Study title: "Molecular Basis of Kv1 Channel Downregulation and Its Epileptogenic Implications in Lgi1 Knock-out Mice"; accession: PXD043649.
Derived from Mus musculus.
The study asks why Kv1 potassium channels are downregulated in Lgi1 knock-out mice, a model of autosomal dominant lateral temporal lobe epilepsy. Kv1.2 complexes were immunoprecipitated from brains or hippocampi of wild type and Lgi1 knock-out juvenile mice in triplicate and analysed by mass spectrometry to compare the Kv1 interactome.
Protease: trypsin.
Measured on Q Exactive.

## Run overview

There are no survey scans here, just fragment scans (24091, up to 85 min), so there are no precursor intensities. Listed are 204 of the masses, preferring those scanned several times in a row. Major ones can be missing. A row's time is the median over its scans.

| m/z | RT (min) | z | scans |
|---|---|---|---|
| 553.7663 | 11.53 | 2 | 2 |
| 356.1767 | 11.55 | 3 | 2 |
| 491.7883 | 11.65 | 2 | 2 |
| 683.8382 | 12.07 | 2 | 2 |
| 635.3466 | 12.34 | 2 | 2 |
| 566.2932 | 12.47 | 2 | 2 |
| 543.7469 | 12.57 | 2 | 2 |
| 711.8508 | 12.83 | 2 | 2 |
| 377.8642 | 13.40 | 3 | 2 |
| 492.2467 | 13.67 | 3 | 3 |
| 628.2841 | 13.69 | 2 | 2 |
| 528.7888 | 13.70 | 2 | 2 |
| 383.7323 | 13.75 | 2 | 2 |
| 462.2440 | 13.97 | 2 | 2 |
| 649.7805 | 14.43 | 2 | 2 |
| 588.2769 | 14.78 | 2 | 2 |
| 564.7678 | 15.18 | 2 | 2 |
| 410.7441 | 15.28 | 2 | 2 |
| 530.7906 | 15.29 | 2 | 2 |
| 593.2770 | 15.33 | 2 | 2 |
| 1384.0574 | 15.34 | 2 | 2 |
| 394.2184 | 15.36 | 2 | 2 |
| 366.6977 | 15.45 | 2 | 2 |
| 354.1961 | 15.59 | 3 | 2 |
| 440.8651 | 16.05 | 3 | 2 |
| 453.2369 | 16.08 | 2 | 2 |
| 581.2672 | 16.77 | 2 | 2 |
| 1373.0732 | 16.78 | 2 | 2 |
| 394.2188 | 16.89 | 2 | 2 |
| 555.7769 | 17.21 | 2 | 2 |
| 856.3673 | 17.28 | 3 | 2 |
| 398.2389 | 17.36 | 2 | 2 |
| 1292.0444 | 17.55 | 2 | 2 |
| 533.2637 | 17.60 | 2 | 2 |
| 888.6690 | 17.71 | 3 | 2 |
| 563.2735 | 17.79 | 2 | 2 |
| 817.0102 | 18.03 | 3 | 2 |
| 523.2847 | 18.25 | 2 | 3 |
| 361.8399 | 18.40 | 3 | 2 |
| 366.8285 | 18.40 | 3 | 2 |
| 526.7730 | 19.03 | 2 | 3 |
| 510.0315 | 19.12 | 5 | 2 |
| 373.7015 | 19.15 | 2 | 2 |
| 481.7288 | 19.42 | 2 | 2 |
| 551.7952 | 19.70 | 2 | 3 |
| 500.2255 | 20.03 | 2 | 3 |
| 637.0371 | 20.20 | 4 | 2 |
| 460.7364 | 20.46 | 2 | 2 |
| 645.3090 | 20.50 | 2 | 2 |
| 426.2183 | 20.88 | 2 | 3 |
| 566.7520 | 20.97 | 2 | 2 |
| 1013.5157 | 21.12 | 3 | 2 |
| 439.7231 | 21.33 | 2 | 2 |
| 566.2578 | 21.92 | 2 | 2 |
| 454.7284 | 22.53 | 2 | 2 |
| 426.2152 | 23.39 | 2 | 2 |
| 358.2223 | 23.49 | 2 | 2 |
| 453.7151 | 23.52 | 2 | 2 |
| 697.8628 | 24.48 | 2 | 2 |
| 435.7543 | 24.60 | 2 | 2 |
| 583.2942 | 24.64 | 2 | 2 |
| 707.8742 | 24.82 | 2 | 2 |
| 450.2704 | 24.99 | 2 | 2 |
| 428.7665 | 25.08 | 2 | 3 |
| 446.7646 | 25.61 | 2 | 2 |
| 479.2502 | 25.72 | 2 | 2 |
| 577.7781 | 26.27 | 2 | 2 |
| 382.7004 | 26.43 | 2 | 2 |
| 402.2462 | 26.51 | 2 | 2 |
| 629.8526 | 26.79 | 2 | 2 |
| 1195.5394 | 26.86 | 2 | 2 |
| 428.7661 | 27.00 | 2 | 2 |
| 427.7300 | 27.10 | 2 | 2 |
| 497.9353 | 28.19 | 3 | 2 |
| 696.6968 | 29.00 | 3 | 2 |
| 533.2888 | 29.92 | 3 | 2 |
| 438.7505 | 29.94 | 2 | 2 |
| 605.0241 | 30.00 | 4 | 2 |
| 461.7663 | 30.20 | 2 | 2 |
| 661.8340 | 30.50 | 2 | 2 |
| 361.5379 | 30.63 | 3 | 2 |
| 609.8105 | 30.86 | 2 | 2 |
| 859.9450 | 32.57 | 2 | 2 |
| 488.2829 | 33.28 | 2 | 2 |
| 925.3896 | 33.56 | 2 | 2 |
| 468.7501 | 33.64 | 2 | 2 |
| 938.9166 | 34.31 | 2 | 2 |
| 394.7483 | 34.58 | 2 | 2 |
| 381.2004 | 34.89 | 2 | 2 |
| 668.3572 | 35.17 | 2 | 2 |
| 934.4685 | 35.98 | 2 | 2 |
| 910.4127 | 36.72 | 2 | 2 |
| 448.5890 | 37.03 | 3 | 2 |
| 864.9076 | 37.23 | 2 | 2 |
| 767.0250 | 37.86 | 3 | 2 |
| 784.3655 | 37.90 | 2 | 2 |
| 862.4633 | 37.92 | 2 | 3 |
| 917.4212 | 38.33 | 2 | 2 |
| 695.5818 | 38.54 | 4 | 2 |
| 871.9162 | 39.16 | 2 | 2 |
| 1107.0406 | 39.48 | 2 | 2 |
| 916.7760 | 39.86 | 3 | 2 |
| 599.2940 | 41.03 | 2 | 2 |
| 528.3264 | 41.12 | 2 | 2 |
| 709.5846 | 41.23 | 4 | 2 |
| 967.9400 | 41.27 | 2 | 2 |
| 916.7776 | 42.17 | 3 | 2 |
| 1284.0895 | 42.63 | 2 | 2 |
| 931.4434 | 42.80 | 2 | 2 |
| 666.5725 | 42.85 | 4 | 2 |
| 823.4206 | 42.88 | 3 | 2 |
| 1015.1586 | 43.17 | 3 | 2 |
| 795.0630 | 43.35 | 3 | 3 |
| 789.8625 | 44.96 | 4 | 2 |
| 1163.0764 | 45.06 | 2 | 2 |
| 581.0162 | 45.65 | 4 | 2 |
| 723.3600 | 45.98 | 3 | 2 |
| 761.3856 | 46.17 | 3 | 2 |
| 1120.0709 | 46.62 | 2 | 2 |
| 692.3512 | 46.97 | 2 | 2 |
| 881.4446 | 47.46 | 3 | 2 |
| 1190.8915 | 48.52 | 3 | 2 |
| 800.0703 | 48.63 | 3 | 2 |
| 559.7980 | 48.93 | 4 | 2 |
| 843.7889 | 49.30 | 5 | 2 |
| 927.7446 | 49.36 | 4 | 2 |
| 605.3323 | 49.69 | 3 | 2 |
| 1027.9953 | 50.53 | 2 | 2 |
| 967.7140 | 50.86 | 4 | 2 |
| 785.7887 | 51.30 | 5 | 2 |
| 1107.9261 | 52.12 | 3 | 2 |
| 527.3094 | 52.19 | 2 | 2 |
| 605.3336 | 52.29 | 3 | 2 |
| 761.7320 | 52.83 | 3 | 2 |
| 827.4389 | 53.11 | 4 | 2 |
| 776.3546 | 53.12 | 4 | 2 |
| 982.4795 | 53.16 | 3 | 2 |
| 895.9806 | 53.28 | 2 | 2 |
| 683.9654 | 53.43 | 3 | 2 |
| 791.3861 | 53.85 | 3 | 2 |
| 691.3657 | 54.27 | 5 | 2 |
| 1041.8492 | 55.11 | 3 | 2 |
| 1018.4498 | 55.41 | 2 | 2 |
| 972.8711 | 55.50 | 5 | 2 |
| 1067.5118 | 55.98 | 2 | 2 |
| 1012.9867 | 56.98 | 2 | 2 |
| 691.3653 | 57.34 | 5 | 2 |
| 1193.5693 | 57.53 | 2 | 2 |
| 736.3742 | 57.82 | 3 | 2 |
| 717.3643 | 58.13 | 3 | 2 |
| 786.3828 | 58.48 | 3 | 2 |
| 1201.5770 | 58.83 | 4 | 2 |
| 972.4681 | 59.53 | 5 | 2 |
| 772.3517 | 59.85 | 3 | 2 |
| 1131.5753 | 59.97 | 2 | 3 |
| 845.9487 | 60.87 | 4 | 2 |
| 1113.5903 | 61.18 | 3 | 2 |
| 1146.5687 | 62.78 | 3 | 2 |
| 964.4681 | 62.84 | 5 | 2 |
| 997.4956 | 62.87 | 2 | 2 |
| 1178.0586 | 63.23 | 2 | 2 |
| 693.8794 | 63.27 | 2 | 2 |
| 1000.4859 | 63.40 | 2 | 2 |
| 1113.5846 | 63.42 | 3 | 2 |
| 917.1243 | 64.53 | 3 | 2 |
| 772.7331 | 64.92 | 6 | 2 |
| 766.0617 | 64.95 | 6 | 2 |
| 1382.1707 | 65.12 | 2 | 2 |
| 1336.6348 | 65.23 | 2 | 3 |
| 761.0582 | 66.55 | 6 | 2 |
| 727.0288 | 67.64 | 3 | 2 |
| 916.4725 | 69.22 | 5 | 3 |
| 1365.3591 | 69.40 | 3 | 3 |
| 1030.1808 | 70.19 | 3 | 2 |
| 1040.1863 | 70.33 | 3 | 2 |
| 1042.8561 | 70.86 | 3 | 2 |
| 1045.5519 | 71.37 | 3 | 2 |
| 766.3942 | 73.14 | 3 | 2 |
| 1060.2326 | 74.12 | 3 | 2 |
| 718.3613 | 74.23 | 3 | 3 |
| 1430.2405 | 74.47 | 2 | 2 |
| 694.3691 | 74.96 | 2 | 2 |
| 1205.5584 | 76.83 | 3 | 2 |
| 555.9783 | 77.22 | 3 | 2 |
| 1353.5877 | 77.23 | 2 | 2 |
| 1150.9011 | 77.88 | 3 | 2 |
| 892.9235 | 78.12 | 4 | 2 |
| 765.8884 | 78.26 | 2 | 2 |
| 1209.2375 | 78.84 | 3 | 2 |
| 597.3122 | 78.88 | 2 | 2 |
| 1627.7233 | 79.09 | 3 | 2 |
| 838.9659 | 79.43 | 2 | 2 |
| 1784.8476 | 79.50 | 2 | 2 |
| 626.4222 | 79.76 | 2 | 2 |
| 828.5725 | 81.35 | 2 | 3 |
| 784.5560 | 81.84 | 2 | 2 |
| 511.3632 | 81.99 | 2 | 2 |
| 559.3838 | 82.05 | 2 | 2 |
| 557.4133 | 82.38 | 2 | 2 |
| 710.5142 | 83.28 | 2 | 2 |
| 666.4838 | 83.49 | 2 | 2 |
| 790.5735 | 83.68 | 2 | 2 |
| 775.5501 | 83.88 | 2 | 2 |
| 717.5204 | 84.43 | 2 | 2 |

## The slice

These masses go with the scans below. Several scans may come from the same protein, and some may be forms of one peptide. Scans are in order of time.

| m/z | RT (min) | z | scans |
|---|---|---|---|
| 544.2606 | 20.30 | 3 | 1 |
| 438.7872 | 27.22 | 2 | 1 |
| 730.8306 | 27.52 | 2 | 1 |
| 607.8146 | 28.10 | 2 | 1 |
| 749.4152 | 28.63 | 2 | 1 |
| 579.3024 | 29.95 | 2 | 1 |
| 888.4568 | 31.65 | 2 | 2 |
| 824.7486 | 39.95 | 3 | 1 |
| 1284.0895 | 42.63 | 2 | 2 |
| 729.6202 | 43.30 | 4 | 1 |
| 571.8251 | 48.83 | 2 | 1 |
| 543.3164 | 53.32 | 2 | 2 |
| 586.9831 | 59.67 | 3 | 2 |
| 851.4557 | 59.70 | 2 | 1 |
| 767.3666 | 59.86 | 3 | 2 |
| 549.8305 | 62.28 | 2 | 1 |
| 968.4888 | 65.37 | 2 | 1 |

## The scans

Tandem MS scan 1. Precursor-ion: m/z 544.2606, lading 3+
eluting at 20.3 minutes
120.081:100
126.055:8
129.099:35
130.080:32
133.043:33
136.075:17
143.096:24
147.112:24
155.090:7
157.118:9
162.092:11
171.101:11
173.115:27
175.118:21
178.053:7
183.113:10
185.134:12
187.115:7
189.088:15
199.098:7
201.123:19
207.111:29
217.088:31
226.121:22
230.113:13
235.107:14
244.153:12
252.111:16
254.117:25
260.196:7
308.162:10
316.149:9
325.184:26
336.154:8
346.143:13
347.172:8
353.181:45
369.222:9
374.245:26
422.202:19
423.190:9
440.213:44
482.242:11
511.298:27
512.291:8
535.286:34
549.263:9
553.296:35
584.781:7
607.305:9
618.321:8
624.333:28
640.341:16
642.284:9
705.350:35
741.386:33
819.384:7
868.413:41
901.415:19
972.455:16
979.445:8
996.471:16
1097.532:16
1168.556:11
Best match: FSEVATQYSEDKAR
Certainty: 0.99
From: Peptidyl-prolyl cis-trans isomerase NIMA-interacting 4 (Pin4, Q9CWW6)
Fragment ions: 120.081 [immonium F] | 353.181 [y6(2+)] | 868.413 [y7] | 705.350 [y6] | 207.111 [a2] | 175.118 [y1] | 136.075 [immonium Y] | 996.471 [y8] | 235.107 [b2] | 346.143 [b3-H2O] | 1168.556 [y10] | 316.149 [int SEV] | 549.263 [y9(2+)] | 336.154 [a3] | 618.321 [y5] | 979.445 [y8-NH3] | 584.781 [y10(2+)]

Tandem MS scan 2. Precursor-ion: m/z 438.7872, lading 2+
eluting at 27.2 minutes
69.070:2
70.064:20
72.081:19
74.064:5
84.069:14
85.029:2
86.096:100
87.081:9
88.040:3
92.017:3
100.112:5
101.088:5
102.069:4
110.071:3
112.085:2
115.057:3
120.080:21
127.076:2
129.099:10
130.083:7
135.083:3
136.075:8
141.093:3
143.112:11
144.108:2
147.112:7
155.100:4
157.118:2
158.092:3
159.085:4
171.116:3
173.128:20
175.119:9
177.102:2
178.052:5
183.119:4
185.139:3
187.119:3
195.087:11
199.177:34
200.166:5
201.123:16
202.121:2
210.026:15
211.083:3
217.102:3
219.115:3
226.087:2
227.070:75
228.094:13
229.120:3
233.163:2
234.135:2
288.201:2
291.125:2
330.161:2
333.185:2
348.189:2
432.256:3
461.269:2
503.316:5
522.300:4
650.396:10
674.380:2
Best match: SIFIRLK
Certainty: 0.20
Next best: SLFIRLK [0.20]
Leucine and isoleucine cannot be told apart here.
From: Double-stranded RNA-specific editase B2 (Adarb2, Q9JI20), if the peptide is right
Fragment ions, taking the likeliest candidate: 86.096 [immonium L/I] | 120.080 [immonium F] | 173.128 [a2] | 201.123 [b2] | 147.112 [y1] | 112.085 [immonium R-NH3] | 348.189 [b3] | 461.269 [b4]

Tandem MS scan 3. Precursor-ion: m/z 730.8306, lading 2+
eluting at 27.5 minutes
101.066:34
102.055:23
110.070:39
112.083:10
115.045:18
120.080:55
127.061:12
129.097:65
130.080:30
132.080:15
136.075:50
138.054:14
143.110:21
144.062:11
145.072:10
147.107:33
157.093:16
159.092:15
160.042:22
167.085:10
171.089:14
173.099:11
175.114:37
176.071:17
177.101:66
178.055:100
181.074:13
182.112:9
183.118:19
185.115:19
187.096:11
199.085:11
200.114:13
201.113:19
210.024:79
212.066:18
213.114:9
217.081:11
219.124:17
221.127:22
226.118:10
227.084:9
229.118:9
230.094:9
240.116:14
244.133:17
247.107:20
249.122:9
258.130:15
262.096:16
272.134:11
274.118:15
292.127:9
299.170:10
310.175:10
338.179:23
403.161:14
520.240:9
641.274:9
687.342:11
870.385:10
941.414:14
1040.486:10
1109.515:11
Best match: [+57.0215]-FSEVATQYSEDK
Certainty: 0.35
From: Peptidyl-prolyl cis-trans isomerase NIMA-interacting 4 (Pin4, Q9CWW6), if the peptide is right
Fragment ions: 177.101 [a1] | 120.080 [immonium F] | 136.075 [immonium Y] | 102.055 [immonium E] | 274.118 [b2-H2O] | 941.414 [y8] | 403.161 [b3-H2O] | 1040.486 [y9] | 870.385 [y7] | 292.127 [b2] | 641.274 [y5] | 520.240 [b4]

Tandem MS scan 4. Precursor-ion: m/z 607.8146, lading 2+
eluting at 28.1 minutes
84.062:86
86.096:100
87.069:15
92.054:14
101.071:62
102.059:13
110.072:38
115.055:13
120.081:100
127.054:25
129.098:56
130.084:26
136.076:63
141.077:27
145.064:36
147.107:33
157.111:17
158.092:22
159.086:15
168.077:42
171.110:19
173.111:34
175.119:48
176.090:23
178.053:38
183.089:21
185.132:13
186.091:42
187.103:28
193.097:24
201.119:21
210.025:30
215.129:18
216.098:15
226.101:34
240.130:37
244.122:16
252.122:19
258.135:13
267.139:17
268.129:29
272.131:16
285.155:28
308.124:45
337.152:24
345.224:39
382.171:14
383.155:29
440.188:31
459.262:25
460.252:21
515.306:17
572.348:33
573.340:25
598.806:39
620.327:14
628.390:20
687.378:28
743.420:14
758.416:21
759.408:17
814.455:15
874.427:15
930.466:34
Best match: QGVD[+57.0215]ADINGLR
Certainty: 0.85
From: Keratin, type I cytoskeletal 9 (KRT9, P35527, Homo sapiens) (or a close relative), a common contaminant
Fragment ions: 86.096 [immonium L/I] | 101.071 [a1] | 175.119 [y1] | 168.077 [b2-H2O] | 598.806 [parent-H2O(2+)] | 345.224 [y3] | 930.466 [y8] | 572.348 [y5] | 268.129 [b3-NH3] | 285.155 [b3] | 687.378 [y6] | 459.262 [y4] | 158.092 [a2] | 758.416 [y7]

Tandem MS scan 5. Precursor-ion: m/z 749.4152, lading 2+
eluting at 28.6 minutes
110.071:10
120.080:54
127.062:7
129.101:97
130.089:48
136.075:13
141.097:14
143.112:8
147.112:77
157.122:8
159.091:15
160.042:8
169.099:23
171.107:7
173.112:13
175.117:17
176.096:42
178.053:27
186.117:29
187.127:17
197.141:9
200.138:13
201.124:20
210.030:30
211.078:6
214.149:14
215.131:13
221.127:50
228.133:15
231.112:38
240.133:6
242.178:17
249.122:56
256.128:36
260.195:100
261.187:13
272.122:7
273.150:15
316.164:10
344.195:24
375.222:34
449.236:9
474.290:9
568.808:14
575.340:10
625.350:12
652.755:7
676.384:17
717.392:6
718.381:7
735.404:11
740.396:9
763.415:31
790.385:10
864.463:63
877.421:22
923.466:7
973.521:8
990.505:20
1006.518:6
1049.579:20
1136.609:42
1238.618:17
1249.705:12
Best match: FTISK[+57.0215]TSTTVDLK
Certainty: 0.90
Fragment ions: 260.195 [y2] | 129.101 [y1-H2O] | 147.112 [y1] | 864.463 [y8] | 249.122 [b2] | 120.080 [immonium F] | 221.127 [a2] | 1136.609 [y10] | 231.112 [b2-H2O] | 375.222 [y3] | 763.415 [y7] | 344.195 [b3-H2O] | 1049.579 [y9] | 201.124 [int IS] | 1238.618 [b11] | 676.384 [y6] | 568.808 [y10(2+)] | 625.350 [y11(2+)] | 735.404 [b6] | 575.340 [y5] | 740.396 [parent-H2O(2+)] | 449.236 [b4] | 474.290 [y4] | 717.392 [b6-H2O] | 1006.518 [b9-H2O]

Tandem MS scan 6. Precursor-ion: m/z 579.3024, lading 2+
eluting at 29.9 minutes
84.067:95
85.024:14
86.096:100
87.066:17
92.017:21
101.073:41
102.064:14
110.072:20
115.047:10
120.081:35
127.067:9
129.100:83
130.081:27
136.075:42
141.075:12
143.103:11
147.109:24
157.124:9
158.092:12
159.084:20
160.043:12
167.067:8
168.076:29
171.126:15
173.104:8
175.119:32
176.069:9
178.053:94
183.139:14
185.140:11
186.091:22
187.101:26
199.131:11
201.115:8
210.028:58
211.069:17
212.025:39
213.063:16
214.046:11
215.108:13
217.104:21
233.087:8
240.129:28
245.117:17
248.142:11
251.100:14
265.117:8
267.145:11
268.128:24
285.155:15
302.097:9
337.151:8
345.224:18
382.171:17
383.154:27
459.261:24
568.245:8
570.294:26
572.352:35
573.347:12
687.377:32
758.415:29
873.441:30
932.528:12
Against scan 4, this peptide measures about 57.02 Da lighter. Shared peaks include that scan's b3, y1, y3, y5, y6 and y7. Moved by the same mass: that scan's y8 to 873.441.
Best match: QGVDADINGLR
Certainty: 0.99
From: Keratin, type I cytoskeletal 9 (KRT9, P35527, Homo sapiens) (or a close relative), a common contaminant
Fragment ions: 86.096 [immonium L/I] | 572.352 [y5] | 175.119 [y1] | 687.377 [y6] | 873.441 [y8] | 168.076 [b2-H2O] | 758.415 [y7] | 383.154 [b4-NH3] | 570.294 [parent-H2O(2+)] | 268.128 [b3-NH3] | 345.224 [y3] | 382.171 [b4-H2O] | 285.155 [b3] | 158.092 [a2] | 267.145 [b3-H2O] | 302.097 [int DAD]

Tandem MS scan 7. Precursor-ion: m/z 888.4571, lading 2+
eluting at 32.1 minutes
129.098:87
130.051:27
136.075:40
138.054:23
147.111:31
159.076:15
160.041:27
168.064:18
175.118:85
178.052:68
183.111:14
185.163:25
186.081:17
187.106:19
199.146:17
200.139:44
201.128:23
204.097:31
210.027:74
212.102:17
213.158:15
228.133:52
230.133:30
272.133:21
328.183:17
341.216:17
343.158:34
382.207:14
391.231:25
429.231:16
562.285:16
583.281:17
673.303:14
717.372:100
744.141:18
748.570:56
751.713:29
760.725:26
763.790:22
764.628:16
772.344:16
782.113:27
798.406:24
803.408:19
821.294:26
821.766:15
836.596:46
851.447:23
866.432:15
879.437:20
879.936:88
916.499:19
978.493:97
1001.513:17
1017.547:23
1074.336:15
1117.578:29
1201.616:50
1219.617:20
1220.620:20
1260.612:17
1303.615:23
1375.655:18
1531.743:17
Best match: NLDIE[+57.0215]RPTYTNLNR
Certainty: 0.40
From: Tubulin alpha-1A chain (Tuba1a, P68369) (or a close relative), if the peptide is right
Fragment ions: 717.372 [y11(2+)] | 978.493 [y8] | 879.936 [parent-NH3(2+)] | 175.118 [y1] | 228.133 [b2] | 200.139 [a2] | 136.075 [immonium Y] | 343.158 [b3] | 1117.578 [y9-NH3] | 798.406 [b6] | 1303.615 [y10-NH3] | 272.133 [y2-NH3] | 879.437 [parent-H2O(2+)] | 1260.612 [b10] | 1531.743 [y12-NH3]

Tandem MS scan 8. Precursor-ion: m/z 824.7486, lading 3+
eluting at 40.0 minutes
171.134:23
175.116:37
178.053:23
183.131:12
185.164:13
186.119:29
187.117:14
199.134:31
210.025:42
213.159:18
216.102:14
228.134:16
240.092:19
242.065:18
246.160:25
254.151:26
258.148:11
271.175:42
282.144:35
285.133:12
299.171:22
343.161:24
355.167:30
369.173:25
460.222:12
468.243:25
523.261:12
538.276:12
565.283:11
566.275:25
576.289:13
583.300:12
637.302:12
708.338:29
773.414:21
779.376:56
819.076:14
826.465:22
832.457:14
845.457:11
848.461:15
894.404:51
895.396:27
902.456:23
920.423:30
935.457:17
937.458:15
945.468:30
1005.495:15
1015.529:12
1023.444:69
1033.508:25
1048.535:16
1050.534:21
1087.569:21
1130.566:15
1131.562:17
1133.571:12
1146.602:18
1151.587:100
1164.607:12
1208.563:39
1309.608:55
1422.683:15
Best match: [+57.0215]-QLFHPEQLITGKEDAANNYAR
Certainty: 0.30
Next best: QLFH[+57.0215]PEQLITGKEDAANNYAR [0.25]
The fragments leave the site open.
From: Tubulin alpha-1A chain (Tuba1a, P68369) (or a close relative), if the peptide is right
Fragment ions, taking the likeliest candidate: 1023.444 [y9] | 779.376 [y7] | 1309.608 [y12] | 894.404 [y8] | 271.175 [a2] | 1208.563 [y11] | 175.116 [y1] | 282.144 [b2-NH3] | 945.468 [y17(2+)] | 920.423 [b7-NH3] | 708.338 [y6] | 468.243 [int PEQL] | 1033.508 [b8-NH3] | 566.275 [b4-NH3] | 299.171 [b2] | 1050.534 [b8] | 1146.602 [b9-NH3] | 1422.683 [y13] | 937.458 [b7] | 1005.495 [y18-NH3(2+)] | 819.076 [parent-NH3(3+)] | 523.261 [y4] | 460.222 [b7-H2O(2+)] | 285.133 [int FH] | 637.302 [y5] | 583.300 [b4] | 565.283 [b4-H2O]

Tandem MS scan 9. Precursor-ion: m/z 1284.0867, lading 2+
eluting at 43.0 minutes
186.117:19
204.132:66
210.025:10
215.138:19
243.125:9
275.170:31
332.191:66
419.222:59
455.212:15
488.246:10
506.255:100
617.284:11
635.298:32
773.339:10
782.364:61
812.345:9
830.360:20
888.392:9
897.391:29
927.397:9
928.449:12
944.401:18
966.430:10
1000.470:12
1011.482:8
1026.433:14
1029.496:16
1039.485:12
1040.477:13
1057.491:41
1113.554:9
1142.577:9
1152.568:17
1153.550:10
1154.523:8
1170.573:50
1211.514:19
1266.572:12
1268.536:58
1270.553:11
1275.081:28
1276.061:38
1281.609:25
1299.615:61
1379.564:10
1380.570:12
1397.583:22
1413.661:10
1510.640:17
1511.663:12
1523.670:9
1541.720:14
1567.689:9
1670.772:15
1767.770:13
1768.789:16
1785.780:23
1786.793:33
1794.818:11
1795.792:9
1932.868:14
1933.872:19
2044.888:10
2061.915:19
Best match: none found

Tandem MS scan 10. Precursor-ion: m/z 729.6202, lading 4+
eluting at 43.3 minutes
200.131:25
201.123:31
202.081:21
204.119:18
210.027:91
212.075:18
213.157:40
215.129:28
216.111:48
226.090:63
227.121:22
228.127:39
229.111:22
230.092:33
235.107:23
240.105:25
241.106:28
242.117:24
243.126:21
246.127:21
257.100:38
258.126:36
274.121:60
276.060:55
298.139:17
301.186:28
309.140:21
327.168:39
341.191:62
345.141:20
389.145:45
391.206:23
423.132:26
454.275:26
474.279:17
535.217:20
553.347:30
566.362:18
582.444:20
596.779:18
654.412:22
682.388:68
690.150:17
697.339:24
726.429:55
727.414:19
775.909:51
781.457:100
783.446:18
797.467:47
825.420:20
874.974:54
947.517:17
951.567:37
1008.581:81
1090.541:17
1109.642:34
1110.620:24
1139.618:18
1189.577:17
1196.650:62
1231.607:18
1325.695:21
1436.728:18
Best match: IC[+57.0215]DFSNASKPQTIQESTGGIVEVLH[+57.0215]K
Certainty: 0.40
From: Peroxisomal multifunctional enzyme type 2 (Hsd17b4, P51660), if the peptide is right
Fragment ions: 781.457 [y6] | 1008.581 [y9] | 682.388 [y5] | 341.191 [y2] | 1196.650 [y11] | 274.121 [b2] | 389.145 [b3] | 327.168 [int PQT] | 951.567 [y8] | 1109.642 [y10] | 553.347 [y4] | 423.132 [int C[+57.0215]DF] | 454.275 [y3] | 1325.695 [y12] | 246.127 [a2] | 345.141 [int QES] | 1231.607 [b23(2+)] | 1436.728 [y13-NH3]

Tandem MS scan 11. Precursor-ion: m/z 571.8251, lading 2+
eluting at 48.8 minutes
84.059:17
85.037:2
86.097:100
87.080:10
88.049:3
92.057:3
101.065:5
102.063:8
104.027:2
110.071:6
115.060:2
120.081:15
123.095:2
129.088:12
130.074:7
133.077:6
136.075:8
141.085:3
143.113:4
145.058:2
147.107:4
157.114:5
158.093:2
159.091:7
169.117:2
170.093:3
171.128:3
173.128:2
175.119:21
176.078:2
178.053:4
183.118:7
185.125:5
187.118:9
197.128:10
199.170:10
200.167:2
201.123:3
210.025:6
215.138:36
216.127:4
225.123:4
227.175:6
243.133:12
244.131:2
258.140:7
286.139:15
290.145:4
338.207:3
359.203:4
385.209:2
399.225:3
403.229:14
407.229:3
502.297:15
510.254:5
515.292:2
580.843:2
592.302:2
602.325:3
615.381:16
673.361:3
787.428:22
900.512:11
Best match: EIID[+57.0215]LVLDR
Certainty: 0.90
From: Tubulin alpha-1A chain (Tuba1a, P68369) (or a close relative)
Fragment ions: 86.097 [immonium L/I] | 215.138 [a2] | 787.428 [y6] | 175.119 [y1] | 615.381 [y5] | 286.139 [int ID[+57.0215]] | 502.297 [y4] | 403.229 [y3] | 243.133 [b2] | 900.512 [y7] | 227.175 [int II] | 510.254 [b4-H2O] | 290.145 [y2] | 225.123 [b2-H2O] | 399.225 [int IID[+57.0215]] | 338.207 [b3-H2O] | 385.209 [y6-H2O(2+)] | 158.093 [y1-NH3]

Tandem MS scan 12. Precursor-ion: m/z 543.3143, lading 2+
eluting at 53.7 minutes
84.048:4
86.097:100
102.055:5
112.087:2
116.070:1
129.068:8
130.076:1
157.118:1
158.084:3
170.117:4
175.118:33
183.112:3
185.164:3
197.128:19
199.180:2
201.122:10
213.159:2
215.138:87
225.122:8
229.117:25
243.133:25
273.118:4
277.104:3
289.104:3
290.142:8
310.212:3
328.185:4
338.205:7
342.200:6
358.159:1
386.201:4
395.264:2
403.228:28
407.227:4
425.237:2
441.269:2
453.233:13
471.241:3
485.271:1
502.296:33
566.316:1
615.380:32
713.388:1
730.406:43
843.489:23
Compared with scan 11, this peptide measures about 57.02 Da lighter. Shared peaks include scan 11's b2, y1, y2, y3, y4 and y5. Shifted by that mass: that scan's y6 to 730.406, y7 to 843.489.
Best match: EIIDLVLDR
Certainty: 0.99
From: Tubulin alpha-1A chain (Tuba1a, P68369) (or a close relative)
Fragment ions: 86.097 [immonium L/I] | 215.138 [a2] | 730.406 [y6] | 502.296 [y4] | 175.118 [y1] | 615.380 [y5] | 403.228 [y3] | 229.117 [int ID] | 243.133 [b2] | 843.489 [y7] | 453.233 [b4-H2O] | 201.122 [int ID-CO] | 225.122 [b2-H2O] | 290.142 [y2] | 338.205 [b3-H2O] | 342.200 [int IID] | 102.055 [a1] | 273.118 [y2-NH3] | 386.201 [y3-NH3] | 328.185 [int DLV] | 471.241 [b4] | 185.164 [int LV-CO] | 213.159 [int LV] | 441.269 [int IDLV] | 112.087 [immonium R-NH3] | 485.271 [y4-NH3] | 566.316 [b5-H2O]

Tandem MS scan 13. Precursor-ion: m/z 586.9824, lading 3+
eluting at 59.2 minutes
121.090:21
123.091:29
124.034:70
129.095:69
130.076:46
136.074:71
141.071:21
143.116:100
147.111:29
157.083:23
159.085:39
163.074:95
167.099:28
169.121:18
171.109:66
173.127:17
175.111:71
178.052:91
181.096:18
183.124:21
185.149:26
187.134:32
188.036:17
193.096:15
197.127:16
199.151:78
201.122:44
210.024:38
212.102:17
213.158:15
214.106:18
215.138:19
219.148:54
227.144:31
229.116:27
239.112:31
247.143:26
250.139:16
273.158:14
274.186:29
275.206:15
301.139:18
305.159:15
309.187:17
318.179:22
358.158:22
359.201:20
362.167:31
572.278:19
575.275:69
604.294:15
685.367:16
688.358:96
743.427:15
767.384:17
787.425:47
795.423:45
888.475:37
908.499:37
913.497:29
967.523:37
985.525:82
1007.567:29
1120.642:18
Best match: AVFVDLEPTVID[+57.0215]EVR
Certainty: 0.40
Next best: AVFVDLEPTVIDE[+57.0215]VR [0.35]
The fragments leave the site open.
From: Tubulin alpha-1A chain (Tuba1a, P68369) (or a close relative), if the peptide is right
Fragment ions, taking the likeliest candidate: 143.116 [a2] | 688.358 [y5] | 985.525 [y8] | 575.275 [y4] | 171.109 [b2] | 787.425 [y6] | 967.523 [y8-H2O] | 888.475 [y7] | 362.167 [int FVD] | 274.186 [y2] | 318.179 [b3] | 358.158 [int DLE]

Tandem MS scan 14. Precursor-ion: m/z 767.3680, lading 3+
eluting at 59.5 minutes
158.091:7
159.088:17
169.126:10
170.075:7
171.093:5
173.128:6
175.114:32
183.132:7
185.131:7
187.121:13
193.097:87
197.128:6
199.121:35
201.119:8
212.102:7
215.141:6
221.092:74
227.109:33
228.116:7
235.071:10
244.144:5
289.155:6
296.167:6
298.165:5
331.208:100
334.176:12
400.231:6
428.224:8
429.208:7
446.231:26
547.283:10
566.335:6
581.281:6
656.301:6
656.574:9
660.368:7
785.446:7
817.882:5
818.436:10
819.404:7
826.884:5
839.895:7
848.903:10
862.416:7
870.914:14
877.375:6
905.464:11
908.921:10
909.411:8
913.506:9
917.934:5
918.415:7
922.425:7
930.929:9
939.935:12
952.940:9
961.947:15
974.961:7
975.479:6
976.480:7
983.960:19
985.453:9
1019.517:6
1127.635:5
Best match: unidentified

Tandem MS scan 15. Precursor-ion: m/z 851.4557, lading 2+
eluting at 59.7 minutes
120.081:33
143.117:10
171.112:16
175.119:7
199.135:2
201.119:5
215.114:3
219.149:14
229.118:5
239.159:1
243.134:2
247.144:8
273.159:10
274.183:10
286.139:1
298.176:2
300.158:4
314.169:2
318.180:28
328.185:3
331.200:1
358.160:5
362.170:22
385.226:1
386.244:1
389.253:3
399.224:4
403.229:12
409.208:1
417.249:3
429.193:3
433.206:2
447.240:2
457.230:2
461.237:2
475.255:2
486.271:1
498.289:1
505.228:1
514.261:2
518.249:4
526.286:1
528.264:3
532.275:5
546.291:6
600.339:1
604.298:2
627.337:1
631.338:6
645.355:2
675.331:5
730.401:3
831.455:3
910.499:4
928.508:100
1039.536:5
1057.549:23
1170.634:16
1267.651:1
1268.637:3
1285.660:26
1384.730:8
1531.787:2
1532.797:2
Best match: AVFVDLEPTVIDEVR
Certainty: 0.99
From: Tubulin alpha-1A chain (Tuba1a, P68369) (or a close relative)
Fragment ions: 928.508 [y8] | 120.081 [immonium F] | 318.180 [b3] | 1285.660 [y11] | 1057.549 [y9] | 362.170 [int FVD] | 171.112 [b2] | 1170.634 [y10] | 219.149 [int VF-CO] | 403.229 [y3] | 143.117 [a2] | 274.183 [y2] | 247.144 [int VF] | 1384.730 [y12] | 175.119 [y1] | 631.338 [y5] | 358.160 [int DLE] | 229.118 [int DL] | 532.275 [b5] | 1039.536 [y9-H2O] | 910.499 [y8-H2O] | 831.455 [y7] | 389.253 [a4] | 328.185 [int VDL] | 417.249 [b4] | 730.401 [y6] | 1268.637 [y11-NH3] | 475.255 [int FVDL] | 645.355 [b6] | 1532.797 [y13 isotope] | 243.134 [int LE] | 461.237 [int VFVD] | 457.230 [int VDLE] | 1531.787 [y13] | 514.261 [b5-H2O] | 298.176 [int PTV] | 1267.651 [y11-H2O] | 526.286 [int PTVID]

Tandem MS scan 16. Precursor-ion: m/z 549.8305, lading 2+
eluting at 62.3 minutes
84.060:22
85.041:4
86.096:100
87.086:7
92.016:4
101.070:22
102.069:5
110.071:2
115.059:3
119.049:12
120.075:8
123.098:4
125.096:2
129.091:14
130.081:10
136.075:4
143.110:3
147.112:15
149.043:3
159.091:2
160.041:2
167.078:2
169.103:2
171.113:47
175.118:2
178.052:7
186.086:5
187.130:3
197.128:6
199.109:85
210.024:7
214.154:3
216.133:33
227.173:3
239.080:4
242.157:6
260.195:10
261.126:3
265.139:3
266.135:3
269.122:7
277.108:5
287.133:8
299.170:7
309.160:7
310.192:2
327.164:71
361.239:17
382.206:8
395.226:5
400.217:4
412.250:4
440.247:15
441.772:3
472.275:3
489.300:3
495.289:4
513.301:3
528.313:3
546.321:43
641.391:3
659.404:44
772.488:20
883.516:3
Best match: [+27.9949]-GLQILGQTLK
Certainty: 0.90
From: Potassium voltage-gated channel subfamily A member 1 (Kcna1, P16388) (or a close relative)
Fragment ions: 86.096 [immonium L/I] | 199.109 [b2] | 327.164 [b3] | 171.113 [a2] | 659.404 [y6] | 546.321 [y5] | 101.070 [immonium Q] | 772.488 [y7] | 361.239 [y3] | 147.112 [y1] | 440.247 [b4] | 260.195 [y2] | 287.133 [int GQT] | 269.122 [int GQT-H2O] | 299.170 [a3] | 186.086 [int GQ] | 400.217 [int LGQT] | 412.250 [a4] | 489.300 [y4] | 472.275 [y4-NH3] | 441.772 [y8-H2O(2+)] | 528.313 [y5-H2O] | 227.173 [int IL] | 883.516 [y8-NH3] | 641.391 [y6-H2O]

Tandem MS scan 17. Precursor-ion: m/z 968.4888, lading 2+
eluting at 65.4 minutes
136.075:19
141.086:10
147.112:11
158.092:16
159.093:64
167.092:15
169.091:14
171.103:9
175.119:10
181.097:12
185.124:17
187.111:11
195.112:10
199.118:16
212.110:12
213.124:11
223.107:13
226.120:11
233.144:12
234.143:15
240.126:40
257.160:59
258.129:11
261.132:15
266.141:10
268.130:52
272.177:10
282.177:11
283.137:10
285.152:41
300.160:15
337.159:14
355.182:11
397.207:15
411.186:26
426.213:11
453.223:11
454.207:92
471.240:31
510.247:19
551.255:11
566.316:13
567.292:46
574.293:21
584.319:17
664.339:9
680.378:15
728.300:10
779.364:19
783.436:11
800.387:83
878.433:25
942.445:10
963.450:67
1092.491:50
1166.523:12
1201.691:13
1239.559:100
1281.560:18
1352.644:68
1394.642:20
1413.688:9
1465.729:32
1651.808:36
Best match: unidentified

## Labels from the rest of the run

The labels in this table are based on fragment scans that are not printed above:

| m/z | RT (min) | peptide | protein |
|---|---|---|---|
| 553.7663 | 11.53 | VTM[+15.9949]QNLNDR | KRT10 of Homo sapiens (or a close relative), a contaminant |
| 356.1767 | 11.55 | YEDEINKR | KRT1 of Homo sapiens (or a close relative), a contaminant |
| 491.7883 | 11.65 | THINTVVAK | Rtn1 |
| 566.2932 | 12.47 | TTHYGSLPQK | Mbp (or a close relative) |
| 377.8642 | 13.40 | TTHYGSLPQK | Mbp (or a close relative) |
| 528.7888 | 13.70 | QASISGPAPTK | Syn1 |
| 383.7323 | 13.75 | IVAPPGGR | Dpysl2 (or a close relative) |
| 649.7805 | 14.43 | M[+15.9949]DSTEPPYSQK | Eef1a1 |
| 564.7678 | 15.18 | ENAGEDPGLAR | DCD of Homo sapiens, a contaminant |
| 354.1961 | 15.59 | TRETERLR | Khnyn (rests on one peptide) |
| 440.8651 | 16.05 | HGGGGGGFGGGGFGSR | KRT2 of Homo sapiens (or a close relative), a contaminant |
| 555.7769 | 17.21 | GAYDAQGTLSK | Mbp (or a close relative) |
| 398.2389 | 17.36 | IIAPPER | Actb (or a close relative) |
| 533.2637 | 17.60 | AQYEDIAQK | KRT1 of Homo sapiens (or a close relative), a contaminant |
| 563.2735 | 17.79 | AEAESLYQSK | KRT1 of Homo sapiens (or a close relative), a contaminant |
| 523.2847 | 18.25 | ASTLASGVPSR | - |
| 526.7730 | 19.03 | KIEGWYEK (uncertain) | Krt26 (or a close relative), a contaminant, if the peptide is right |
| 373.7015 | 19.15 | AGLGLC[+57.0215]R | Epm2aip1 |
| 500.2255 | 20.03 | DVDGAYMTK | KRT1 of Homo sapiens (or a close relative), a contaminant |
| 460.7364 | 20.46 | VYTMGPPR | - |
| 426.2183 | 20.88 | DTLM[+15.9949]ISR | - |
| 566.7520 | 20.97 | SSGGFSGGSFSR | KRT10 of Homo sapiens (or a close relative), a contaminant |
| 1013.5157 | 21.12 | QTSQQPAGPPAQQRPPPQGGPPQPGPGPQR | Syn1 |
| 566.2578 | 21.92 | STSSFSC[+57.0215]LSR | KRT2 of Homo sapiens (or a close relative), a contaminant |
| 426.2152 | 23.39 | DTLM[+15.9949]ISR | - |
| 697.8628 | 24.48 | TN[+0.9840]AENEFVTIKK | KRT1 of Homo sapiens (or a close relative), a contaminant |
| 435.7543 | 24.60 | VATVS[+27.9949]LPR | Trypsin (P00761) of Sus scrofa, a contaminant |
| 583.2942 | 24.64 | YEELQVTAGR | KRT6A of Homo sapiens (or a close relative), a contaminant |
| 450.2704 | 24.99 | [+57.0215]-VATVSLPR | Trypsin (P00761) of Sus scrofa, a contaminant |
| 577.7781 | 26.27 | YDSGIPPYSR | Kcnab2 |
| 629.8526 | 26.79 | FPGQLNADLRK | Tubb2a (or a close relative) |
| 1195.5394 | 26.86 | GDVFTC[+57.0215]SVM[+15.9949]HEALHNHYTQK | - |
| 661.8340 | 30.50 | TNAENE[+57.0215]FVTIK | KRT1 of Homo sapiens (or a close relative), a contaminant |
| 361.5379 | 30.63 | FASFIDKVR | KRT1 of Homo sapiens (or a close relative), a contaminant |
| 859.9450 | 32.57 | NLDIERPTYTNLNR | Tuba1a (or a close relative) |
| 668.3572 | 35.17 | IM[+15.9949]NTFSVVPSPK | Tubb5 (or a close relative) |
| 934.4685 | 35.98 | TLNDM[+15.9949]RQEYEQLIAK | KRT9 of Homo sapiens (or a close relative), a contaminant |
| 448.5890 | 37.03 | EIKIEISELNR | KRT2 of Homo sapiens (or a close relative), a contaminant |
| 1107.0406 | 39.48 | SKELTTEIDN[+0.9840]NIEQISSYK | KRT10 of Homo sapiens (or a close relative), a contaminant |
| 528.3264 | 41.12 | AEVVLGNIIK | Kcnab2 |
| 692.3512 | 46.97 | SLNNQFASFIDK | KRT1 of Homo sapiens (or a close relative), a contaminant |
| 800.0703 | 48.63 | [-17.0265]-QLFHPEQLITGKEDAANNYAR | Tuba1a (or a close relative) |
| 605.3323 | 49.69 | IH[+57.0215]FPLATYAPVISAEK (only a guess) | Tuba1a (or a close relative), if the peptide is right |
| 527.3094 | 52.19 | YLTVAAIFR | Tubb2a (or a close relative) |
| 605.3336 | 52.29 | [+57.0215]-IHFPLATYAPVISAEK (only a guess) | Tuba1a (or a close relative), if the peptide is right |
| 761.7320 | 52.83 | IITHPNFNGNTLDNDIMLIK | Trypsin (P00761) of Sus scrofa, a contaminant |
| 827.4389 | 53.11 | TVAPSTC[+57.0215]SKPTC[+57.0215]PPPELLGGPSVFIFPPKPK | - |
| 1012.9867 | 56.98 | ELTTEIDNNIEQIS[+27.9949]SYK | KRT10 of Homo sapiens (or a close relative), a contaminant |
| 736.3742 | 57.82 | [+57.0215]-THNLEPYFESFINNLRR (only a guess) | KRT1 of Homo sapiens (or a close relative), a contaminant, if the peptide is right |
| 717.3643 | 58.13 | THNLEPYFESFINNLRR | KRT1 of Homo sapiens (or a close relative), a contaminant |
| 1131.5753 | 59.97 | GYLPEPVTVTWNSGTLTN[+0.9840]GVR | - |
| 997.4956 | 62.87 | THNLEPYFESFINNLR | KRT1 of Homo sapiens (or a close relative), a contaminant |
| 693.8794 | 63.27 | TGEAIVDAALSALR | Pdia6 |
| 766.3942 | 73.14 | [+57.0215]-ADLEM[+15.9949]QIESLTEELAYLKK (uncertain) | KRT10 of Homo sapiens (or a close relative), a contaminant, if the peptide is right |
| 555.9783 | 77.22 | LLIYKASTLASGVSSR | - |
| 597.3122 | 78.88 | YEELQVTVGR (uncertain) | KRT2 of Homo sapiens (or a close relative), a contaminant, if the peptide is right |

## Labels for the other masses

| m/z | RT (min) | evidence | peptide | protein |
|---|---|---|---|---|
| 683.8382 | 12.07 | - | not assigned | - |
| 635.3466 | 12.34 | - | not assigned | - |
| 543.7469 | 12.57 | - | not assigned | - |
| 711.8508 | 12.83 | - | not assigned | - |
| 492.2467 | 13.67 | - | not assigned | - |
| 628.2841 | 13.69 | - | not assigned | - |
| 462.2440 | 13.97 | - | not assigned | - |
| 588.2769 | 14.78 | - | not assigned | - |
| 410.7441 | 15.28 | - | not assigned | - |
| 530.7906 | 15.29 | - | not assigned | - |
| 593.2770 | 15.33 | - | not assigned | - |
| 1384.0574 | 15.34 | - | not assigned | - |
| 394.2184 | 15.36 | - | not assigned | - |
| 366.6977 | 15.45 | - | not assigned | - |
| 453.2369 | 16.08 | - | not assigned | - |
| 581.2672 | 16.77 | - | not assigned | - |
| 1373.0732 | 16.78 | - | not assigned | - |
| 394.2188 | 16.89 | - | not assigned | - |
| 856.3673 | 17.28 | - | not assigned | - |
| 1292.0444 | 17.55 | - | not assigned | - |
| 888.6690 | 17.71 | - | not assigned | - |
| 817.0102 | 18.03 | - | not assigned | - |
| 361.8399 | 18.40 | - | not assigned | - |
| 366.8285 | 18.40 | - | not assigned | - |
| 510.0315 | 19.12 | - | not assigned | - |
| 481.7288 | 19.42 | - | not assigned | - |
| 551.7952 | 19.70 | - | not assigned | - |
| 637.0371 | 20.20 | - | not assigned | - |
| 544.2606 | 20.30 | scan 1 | FSEVATQYSEDKAR | Pin4 |
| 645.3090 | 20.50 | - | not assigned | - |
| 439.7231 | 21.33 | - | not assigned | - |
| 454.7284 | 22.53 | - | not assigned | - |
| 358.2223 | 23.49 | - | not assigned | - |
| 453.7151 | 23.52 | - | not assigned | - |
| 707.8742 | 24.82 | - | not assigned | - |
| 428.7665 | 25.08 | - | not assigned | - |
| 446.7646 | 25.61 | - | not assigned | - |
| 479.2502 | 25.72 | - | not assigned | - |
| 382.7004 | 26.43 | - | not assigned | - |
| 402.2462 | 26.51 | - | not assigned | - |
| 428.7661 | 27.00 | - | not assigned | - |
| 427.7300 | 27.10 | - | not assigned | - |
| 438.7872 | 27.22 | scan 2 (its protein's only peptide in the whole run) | SIFIRLK (only a guess) | Adarb2, if the peptide is right (rests on one peptide) |
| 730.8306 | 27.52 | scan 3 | [+57.0215]-FSEVATQYSEDK (only a guess) | Pin4, if the peptide is right |
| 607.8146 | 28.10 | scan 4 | QGVD[+57.0215]ADINGLR | KRT9 of Homo sapiens (or a close relative), a contaminant |
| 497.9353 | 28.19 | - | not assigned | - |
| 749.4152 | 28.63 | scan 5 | FTISK[+57.0215]TSTTVDLK | - |
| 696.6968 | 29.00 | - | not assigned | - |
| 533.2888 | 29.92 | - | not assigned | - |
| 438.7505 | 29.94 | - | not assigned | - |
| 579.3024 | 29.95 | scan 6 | QGVDADINGLR | KRT9 of Homo sapiens (or a close relative), a contaminant |
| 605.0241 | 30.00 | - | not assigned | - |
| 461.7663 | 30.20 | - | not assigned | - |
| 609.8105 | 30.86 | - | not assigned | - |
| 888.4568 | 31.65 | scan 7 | NLDIE[+57.0215]RPTYTNLNR (only a guess) | Tuba1a (or a close relative), if the peptide is right |
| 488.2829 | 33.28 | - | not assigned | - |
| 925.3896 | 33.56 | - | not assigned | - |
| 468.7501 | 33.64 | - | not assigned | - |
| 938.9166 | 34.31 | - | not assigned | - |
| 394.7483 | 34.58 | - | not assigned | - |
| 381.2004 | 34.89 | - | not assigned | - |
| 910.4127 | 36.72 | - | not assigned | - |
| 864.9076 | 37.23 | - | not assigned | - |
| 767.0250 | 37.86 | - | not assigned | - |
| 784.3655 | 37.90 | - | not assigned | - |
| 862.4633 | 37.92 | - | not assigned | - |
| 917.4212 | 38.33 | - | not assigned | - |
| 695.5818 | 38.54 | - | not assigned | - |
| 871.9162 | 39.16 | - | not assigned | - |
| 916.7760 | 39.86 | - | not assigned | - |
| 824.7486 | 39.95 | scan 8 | [+57.0215]-QLFHPEQLITGKEDAANNYAR (only a guess) | Tuba1a (or a close relative), if the peptide is right |
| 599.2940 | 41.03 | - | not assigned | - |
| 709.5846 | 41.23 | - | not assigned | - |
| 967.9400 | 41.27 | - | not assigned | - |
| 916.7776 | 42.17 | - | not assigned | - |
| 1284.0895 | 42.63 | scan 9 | not assigned | - |
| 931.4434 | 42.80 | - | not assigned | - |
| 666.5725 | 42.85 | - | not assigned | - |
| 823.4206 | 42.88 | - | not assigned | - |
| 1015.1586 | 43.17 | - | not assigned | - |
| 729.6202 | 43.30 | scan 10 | IC[+57.0215]DFSNASKPQTIQESTGGIVEVLH[+57.0215]K (only a guess) | Hsd17b4, if the peptide is right |
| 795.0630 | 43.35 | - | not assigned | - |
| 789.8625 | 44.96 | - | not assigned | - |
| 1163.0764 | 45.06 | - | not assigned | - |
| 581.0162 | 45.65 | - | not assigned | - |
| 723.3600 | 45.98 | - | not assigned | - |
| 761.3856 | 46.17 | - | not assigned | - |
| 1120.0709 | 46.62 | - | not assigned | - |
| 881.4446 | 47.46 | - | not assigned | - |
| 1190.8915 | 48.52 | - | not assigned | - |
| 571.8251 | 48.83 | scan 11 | EIID[+57.0215]LVLDR | Tuba1a (or a close relative) |
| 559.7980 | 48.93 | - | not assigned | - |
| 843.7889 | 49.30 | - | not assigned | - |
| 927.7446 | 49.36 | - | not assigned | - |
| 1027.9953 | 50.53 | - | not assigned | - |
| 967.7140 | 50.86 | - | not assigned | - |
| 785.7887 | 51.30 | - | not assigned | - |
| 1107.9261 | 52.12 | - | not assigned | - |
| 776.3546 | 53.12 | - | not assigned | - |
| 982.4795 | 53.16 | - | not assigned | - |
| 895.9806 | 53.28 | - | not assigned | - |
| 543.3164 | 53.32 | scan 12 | EIIDLVLDR | Tuba1a (or a close relative) |
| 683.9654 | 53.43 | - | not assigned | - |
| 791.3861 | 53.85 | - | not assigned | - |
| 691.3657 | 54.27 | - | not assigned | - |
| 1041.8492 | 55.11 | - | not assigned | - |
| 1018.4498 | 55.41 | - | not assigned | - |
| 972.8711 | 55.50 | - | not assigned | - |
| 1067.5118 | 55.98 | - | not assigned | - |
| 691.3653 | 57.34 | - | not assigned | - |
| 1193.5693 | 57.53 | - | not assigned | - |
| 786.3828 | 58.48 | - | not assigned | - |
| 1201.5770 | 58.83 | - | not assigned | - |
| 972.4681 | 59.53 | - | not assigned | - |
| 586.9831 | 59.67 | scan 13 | AVFVDLEPTVID[+57.0215]EVR (only a guess) | Tuba1a (or a close relative), if the peptide is right |
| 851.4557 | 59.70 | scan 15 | AVFVDLEPTVIDEVR | Tuba1a (or a close relative) |
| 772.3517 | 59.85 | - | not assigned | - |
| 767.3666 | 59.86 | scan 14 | not assigned | - |
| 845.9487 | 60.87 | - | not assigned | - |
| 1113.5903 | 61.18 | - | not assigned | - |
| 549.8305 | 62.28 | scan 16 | [+27.9949]-GLQILGQTLK | Kcna1 (or a close relative) |
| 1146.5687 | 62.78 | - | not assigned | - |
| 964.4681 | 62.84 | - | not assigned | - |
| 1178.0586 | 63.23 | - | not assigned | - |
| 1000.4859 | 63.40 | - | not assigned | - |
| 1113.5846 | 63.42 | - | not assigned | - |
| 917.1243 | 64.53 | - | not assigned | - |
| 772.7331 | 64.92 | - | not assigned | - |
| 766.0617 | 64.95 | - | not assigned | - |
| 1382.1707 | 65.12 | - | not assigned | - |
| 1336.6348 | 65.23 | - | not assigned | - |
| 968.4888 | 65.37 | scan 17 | not assigned | - |
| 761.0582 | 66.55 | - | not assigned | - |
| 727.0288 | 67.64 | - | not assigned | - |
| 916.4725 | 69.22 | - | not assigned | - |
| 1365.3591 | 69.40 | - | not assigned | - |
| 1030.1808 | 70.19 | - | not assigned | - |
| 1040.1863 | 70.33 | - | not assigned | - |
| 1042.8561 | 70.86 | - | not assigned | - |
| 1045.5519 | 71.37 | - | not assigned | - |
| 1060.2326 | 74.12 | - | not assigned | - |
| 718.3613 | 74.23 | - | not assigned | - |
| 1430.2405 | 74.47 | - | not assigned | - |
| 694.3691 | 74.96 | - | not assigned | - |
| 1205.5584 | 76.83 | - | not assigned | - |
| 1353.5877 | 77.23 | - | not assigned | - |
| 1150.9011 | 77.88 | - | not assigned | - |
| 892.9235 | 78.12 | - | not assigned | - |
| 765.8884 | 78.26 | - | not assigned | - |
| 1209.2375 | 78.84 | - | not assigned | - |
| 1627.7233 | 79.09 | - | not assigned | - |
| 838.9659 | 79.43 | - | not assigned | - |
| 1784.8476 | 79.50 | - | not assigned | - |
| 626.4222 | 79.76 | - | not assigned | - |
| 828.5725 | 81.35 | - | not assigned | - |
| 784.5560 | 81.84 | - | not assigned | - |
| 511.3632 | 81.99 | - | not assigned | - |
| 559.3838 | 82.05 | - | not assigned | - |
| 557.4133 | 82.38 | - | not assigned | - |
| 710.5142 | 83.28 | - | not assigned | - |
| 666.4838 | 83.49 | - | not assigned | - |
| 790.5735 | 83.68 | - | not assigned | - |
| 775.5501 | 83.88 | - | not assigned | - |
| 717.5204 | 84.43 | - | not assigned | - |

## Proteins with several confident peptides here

- Scans 11, 12 and 15: 2 peptides of Tubulin alpha-1A chain (Tuba1a, P68369). These scans cover residues 65-79 and 113-121 of its 451 residues. Each could also come from a close relative. Scans 7, 8 and 13 may belong here too.